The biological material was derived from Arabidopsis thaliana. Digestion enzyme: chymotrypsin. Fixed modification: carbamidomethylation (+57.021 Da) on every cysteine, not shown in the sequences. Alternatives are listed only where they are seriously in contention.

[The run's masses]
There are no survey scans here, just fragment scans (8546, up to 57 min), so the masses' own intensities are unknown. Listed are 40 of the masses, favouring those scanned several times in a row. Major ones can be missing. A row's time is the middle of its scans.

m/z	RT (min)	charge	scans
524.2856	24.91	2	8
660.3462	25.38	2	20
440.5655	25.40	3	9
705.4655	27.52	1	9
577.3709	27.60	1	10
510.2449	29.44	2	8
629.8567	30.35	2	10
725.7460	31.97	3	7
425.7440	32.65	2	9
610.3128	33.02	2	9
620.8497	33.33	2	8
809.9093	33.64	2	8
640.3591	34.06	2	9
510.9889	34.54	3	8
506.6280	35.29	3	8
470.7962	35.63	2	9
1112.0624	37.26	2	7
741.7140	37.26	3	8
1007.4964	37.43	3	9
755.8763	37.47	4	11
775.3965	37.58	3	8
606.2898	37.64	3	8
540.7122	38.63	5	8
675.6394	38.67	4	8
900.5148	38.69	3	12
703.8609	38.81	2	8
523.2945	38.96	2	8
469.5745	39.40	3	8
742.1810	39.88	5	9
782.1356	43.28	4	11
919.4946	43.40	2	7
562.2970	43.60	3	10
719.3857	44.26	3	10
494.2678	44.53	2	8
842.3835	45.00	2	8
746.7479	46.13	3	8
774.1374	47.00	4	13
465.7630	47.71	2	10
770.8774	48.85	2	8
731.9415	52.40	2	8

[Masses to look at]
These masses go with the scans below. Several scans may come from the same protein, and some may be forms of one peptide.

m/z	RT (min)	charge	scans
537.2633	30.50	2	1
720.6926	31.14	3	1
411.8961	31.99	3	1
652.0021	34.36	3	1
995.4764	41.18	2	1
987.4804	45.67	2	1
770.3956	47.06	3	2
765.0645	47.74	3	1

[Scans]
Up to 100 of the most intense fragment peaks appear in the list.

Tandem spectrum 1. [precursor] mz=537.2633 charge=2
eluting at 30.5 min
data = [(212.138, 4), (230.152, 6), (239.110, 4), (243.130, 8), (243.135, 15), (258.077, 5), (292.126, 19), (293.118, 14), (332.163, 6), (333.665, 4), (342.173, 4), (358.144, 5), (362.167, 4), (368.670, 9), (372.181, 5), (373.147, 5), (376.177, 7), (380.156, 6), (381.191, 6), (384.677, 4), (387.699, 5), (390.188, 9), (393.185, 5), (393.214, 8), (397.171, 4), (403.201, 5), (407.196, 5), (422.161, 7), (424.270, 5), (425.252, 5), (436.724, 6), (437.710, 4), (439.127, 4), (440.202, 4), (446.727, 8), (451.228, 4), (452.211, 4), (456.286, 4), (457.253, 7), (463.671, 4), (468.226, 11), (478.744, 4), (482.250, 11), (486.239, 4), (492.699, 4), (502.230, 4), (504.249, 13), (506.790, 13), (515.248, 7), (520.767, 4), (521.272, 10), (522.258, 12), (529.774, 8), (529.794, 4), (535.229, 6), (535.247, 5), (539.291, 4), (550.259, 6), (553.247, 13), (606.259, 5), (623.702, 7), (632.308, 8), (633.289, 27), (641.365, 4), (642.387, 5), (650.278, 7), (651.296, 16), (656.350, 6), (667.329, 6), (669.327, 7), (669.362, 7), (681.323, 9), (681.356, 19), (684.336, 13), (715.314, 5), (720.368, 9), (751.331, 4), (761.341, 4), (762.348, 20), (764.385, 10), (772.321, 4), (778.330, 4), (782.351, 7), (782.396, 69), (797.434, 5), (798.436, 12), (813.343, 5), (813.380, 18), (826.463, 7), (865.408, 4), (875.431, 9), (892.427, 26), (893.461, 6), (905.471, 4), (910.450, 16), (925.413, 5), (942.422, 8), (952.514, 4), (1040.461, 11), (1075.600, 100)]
Proposed sequence: YQTKYEEL
Est. probability: 99%
Protein: Keratin, type II cytoskeletal 6B (KRT6B, P04259, Homo sapiens) (or a close relative), a common contaminant
Labelled peaks:
  243.135 y2-H2O
  292.126 b2
  333.665 b5-H2O 2+
  372.181 y3-H2O
  390.188 y3
  393.214 internal TKY
  407.196 b6 2+
  446.727 y7-H2O 2+
  504.249 b4-NH3
  521.272 b4
  522.258 internal TKYE
  535.247 y4-H2O
  553.247 y4
  681.356 y5
  684.336 b5
  764.385 y6-H2O
  782.396 y6
  813.380 b6
  892.427 y7-H2O
  910.450 y7
  942.422 b7

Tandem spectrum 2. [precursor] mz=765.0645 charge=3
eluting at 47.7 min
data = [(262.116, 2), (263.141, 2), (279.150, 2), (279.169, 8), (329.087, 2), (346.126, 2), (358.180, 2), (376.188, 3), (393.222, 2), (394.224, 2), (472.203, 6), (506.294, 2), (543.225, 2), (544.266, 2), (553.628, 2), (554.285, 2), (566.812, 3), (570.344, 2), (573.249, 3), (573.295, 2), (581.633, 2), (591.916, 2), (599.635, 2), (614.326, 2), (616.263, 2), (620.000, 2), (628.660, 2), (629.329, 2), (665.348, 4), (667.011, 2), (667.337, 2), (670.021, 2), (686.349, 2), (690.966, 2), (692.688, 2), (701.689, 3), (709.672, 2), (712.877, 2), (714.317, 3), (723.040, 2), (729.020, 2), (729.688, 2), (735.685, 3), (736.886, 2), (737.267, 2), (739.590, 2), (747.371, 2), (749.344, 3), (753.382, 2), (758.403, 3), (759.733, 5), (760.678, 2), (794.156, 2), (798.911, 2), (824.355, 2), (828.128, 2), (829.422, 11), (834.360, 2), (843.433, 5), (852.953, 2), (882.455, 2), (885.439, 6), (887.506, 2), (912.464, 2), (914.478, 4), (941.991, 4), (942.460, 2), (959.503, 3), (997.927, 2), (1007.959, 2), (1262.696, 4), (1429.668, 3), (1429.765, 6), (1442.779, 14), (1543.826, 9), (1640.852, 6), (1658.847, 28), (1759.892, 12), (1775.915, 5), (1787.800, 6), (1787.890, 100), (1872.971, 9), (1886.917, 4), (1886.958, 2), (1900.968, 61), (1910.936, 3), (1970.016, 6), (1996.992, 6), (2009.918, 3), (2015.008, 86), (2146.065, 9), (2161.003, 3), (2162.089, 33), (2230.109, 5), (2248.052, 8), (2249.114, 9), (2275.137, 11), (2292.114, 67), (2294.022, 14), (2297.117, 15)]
Proposed sequence: MNKVELQAKADTLTDEINFL
Est. probability: 99%
Protein: Keratin, type II cytoskeletal 6B (KRT6B, P04259, Homo sapiens) (or a close relative), a common contaminant
Labelled peaks:
  279.169 y2
  346.126 internal TDE
  376.188 y3-NH3
  472.203 internal DEIN
  506.294 y4
  665.348 b12 2+
  712.877 b13-H2O 2+
  843.433 b7
  885.439 b16-H2O 2+
  914.478 b8
  941.991 b17-H2O 2+
  942.460 b17-NH3 2+
  1442.779 b13
  1543.826 b14
  1640.852 b15-H2O
  1658.847 b15
  1759.892 a16
  1787.890 b16
  1872.971 a17
  1900.968 b17
  1996.992 b18-H2O
  2015.008 b18
  2162.089 b19

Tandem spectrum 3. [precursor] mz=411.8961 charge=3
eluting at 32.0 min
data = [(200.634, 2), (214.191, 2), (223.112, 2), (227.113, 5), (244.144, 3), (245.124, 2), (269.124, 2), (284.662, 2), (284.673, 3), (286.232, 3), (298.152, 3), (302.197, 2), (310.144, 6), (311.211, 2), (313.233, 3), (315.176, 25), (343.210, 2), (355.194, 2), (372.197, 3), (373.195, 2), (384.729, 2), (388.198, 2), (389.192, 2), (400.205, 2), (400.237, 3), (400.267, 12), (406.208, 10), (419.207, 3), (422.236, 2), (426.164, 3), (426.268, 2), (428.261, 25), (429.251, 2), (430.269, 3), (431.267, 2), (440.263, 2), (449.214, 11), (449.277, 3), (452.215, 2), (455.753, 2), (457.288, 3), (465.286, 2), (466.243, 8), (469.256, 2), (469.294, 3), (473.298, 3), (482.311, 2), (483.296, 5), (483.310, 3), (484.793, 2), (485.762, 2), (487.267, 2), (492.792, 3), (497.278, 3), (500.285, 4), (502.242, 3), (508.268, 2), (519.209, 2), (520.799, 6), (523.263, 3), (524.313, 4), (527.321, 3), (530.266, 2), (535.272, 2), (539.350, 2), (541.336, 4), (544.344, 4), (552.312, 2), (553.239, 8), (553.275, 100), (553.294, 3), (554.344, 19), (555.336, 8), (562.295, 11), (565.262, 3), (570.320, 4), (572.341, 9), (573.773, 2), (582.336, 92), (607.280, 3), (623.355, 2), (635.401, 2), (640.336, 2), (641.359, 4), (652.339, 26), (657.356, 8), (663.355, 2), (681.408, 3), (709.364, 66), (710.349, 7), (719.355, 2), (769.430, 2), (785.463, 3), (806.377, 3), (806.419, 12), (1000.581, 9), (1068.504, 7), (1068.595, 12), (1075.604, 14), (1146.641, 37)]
Proposed sequence: SARLPGVSRSGF
Est. probability: 99%
Protein: Keratin, type II cytoskeletal 6B (KRT6B, P04259, Homo sapiens) (or a close relative), a common contaminant
Labelled peaks:
  298.152 b3-NH3
  310.144 y3
  315.176 b3
  343.210 internal VSR
  384.729 b8 2+
  388.198 internal SRSG
  400.267 a4
  428.261 b4
  449.214 y4-NH3
  466.243 y4
  497.278 b10-H2O 2+
  535.272 y5-H2O
  553.275 y5
  554.344 a6
  582.336 b6
  652.339 y6
  681.408 b7
  709.364 y7
  806.419 y8
  1068.595 b11
  1075.604 y10
  1146.641 y11

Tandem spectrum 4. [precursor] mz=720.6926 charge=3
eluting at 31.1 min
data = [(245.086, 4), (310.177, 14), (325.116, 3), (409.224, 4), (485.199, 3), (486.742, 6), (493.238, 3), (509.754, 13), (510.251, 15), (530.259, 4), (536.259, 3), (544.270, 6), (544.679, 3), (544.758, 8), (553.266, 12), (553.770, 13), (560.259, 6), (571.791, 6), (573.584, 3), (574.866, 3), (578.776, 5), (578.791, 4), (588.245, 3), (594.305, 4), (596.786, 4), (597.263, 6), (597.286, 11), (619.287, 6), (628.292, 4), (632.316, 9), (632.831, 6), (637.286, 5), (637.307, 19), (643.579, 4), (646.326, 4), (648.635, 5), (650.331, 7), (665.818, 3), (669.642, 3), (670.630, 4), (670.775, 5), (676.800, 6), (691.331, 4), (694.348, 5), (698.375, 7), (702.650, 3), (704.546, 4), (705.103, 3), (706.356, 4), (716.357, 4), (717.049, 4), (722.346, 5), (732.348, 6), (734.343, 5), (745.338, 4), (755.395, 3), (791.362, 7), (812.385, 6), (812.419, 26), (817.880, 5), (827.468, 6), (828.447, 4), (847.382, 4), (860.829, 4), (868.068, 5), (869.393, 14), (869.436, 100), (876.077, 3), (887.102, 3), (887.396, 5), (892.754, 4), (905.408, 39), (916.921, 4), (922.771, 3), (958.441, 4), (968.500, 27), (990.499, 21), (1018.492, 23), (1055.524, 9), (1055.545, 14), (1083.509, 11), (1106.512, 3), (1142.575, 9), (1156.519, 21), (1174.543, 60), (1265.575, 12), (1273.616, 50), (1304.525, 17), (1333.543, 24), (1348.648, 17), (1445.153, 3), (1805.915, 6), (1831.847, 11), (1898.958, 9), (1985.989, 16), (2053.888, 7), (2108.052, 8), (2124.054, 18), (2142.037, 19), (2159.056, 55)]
Proposed sequence: SSSSGRATGGGLSSVGGGSSTIKY
Est. probability: 99%
Protein: Keratin, type II cytoskeletal 6B (KRT6B, P04259, Homo sapiens) (or a close relative), a common contaminant
Labelled peaks:
  310.177 y2
  509.754 b12 2+
  510.251 b12 2+ 13C
  544.758 b13-NH3 2+
  553.266 b13 2+
  553.770 b13 2+ 13C
  571.791 y12 2+
  596.786 b14 2+
  637.307 b15-H2O 2+
  646.326 b15 2+
  665.818 b16-H2O 2+
  698.375 y6
  734.343 b8
  755.395 y7
  791.362 b9
  812.419 y8
  869.393 b21 2+
  869.436 y9
  887.396 b11-H2O
  905.408 b11
  968.500 y10
  990.499 a12
  1018.492 b12
  1055.545 y11
  1142.575 y12
  1174.543 b14-H2O
  1273.616 b15-H2O
  1348.648 b16
  1898.958 y21
  1985.989 y22

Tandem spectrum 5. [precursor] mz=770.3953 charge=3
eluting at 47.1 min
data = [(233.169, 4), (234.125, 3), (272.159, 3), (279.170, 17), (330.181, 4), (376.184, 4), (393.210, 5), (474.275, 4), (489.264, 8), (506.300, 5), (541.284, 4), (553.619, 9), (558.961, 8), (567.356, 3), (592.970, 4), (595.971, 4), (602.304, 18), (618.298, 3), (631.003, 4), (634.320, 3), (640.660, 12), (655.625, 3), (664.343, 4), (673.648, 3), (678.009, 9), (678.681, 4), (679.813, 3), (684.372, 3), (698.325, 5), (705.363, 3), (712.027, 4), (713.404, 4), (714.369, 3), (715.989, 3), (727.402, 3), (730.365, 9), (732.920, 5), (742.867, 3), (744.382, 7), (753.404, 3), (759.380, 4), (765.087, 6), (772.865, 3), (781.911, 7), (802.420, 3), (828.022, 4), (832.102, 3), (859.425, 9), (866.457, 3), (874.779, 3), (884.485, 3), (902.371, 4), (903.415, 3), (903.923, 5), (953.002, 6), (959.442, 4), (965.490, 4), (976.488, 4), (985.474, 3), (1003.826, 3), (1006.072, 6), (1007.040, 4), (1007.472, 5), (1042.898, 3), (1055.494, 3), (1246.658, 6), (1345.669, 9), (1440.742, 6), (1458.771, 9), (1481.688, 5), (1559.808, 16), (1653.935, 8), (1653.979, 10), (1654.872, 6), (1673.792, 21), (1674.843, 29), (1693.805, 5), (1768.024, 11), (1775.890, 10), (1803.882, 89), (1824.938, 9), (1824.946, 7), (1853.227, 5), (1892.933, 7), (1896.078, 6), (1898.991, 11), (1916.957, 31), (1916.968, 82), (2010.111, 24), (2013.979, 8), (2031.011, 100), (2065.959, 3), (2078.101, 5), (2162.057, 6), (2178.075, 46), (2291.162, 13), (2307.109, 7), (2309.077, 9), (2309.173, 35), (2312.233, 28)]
Relative to scan 2, the neutral mass is about 15.99 Da heavier. The peaks in common include scan 2's y2 and y4. Shifted by that mass: scan 2's b7 to 859.425, b13 to 1458.771, b14 to 1559.808, b15 to 1674.843, b16 to 1803.882.
Proposed sequence: M(ox)NKVELQAKADTLTDEINFL
Est. probability: 99%
Protein: Keratin, type II cytoskeletal 6B (KRT6B, P04259, Homo sapiens) (or a close relative), a common contaminant
Labelled peaks:
  279.170 y2
  376.184 y3-NH3
  393.210 y3
  489.264 y4-NH3
  506.300 y4
  618.298 b5
  664.343 b12-H2O 2+
  859.425 b7
  1345.669 b12
  1440.742 b13-H2O
  1458.771 b13
  1559.808 b14
  1674.843 b15
  1775.890 a16
  1803.882 b16
  1916.968 b17
  2013.979 b18-NH3
  2031.011 b18
  2178.075 b19
  2309.173 precursor

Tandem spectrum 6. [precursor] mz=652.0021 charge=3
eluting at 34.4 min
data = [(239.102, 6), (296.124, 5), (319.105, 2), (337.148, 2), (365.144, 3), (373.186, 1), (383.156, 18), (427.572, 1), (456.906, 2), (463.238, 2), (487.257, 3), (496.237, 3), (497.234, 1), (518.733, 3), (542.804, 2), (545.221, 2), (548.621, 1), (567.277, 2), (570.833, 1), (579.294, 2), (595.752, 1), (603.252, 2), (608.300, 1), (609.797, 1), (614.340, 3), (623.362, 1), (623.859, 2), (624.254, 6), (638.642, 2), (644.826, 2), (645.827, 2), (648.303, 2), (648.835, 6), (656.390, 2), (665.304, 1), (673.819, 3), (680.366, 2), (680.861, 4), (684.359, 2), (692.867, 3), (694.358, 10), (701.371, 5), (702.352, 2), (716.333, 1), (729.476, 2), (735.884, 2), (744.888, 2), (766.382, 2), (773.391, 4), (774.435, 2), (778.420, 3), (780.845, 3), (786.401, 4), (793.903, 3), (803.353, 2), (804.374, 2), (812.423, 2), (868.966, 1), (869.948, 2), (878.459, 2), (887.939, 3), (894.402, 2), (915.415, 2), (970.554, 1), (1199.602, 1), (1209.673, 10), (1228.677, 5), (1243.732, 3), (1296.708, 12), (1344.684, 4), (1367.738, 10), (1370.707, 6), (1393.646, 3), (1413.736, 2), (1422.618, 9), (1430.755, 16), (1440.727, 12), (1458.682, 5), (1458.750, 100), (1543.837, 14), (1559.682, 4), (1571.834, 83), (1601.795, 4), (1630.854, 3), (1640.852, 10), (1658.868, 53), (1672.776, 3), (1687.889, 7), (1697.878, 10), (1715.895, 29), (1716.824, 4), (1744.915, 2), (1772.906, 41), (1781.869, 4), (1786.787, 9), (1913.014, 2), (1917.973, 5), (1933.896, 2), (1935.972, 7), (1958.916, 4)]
Proposed sequence: GLGGSKRISIGGGSCAISGGY
Est. probability: 90%
Protein: Keratin, type II cytoskeletal 6B (KRT6B, P04259, Homo sapiens) (or a close relative), a common contaminant
Labelled peaks:
  239.102 y2
  296.124 y3
  319.105 internal SCA
  365.144 y4-H2O
  383.156 y4
  496.237 y5
  567.277 y6
  570.833 b13 2+
  614.340 b14 2+
  656.390 b7
  694.358 b15 2+
  1209.673 b14-H2O
  1430.755 a16
  1440.727 b16-H2O
  1458.750 b16
  1543.837 a17
  1571.834 b17
  1640.852 b18-H2O
  1658.868 b18
  1687.889 a19
  1697.878 b19-H2O
  1715.895 b19
  1744.915 a20
  1772.906 b20

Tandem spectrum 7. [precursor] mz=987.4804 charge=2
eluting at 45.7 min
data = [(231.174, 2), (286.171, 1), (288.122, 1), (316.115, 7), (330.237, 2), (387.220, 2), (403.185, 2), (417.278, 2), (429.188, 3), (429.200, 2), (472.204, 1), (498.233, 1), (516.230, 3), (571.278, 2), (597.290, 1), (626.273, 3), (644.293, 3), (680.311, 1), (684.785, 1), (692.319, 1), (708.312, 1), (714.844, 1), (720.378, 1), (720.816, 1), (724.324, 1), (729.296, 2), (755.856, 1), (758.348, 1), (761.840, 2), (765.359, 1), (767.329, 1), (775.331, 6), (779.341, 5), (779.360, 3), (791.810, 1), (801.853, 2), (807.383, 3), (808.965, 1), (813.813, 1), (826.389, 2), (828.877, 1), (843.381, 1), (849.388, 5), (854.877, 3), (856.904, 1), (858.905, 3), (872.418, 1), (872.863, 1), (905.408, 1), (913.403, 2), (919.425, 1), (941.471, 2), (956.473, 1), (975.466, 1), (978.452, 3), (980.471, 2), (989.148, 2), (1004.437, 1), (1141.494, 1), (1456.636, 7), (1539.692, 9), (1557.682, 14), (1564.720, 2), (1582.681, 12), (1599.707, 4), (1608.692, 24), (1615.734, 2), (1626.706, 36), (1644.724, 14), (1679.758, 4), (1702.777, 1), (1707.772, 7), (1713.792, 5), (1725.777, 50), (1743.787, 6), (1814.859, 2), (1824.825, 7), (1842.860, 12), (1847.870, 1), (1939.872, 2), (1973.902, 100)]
Proposed sequence: DAELSQMQTHISDTSVVL
Est. probability: 99%
Protein: Keratin, type II cytoskeletal 6B (KRT6B, P04259, Homo sapiens) (or a close relative), a common contaminant
Labelled peaks:
  231.174 y2
  288.122 a3
  316.115 b3
  330.237 y3
  403.185 internal DTSV
  417.278 y4
  429.200 b4
  516.230 b5
  626.273 b6-H2O
  644.293 b6
  720.378 y7
  775.331 b7
  779.341 b14 2+
  1004.437 b9
  1141.494 b10
  1456.636 b13
  1539.692 b14-H2O
  1557.682 b14
  1626.706 b15-H2O
  1644.724 b15
  1725.777 b16-H2O
  1743.787 b16
  1814.859 a17
  1824.825 b17-H2O
  1842.860 b17

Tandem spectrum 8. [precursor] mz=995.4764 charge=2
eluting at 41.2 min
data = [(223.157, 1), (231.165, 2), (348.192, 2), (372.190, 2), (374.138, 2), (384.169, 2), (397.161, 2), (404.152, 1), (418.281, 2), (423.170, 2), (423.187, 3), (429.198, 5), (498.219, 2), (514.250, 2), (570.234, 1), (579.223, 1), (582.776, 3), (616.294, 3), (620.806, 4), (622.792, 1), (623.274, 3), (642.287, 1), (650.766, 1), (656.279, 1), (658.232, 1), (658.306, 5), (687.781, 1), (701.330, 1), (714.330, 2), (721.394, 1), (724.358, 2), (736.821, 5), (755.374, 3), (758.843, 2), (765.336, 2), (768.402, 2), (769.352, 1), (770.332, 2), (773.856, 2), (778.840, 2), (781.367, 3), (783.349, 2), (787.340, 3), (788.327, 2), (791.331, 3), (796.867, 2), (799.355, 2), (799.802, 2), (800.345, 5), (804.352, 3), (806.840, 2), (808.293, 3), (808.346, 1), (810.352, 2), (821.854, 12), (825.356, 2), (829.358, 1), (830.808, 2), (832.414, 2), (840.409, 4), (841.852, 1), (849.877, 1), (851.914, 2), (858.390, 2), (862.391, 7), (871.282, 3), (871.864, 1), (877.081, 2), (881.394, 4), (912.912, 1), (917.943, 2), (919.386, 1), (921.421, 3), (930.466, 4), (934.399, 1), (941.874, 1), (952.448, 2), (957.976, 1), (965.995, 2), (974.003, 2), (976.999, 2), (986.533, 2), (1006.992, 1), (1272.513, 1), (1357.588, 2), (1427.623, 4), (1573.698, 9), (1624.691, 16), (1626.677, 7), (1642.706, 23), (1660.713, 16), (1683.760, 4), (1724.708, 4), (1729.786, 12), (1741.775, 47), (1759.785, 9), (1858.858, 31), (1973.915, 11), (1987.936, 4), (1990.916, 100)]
Relative to scan 7, this peptide measures about 15.99 Da heavier. Shared peaks include scan 7's b4. Shifted by that mass, divided by the ion's charge: scan 7's b7 to 791.331, b14 to 1573.698, b14 2+ to 787.340, b15 to 1660.713, b16 to 1759.785.
Proposed sequence: DAELSQM(ox)QTHISDTSVVL
Est. probability: 99%
Protein: Keratin, type II cytoskeletal 6B (KRT6B, P04259, Homo sapiens) (or a close relative), a common contaminant
Labelled peaks:
  429.198 b4
  498.219 b5-H2O
  570.234 b10-H2O 2+
  736.821 b13 2+
  778.840 b14-NH3 2+
  781.367 y14 2+
  787.340 b14 2+
  791.331 b7
  821.854 b15-H2O 2+
  919.386 b8
  921.421 b17-NH3 2+
  1357.588 b12
  1573.698 b14
  1642.706 b15-H2O
  1660.713 b15
  1741.775 b16-H2O
  1759.785 b16
  1858.858 b17

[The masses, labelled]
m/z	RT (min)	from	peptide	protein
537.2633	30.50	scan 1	YQTKYEEL	KRT6B of Homo sapiens (or a close relative), a contaminant
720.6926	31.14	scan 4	SSSSGRATGGGLSSVGGGSSTIKY	KRT6B of Homo sapiens (or a close relative), a contaminant
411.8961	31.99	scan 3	SARLPGVSRSGF	KRT6B of Homo sapiens (or a close relative), a contaminant
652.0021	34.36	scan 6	GLGGSKRISIGGGSCAISGGY	KRT6B of Homo sapiens (or a close relative), a contaminant
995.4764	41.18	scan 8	DAELSQM(ox)QTHISDTSVVL	KRT6B of Homo sapiens (or a close relative), a contaminant
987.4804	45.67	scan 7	DAELSQMQTHISDTSVVL	KRT6B of Homo sapiens (or a close relative), a contaminant
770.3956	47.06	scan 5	M(ox)NKVELQAKADTLTDEINFL	KRT6B of Homo sapiens (or a close relative), a contaminant
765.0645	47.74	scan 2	MNKVELQAKADTLTDEINFL	KRT6B of Homo sapiens (or a close relative), a contaminant

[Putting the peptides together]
- Scans 1, 2, 3, 4, 5, 6, 7 and 8: 6 peptides of Keratin, type II cytoskeletal 6B (KRT6B, P04259, Homo sapiens), a common contaminant. These scans cover residues 22-33, 63-83, 279-298, 303-320, 356-363 and 528-551 of its 564 residues.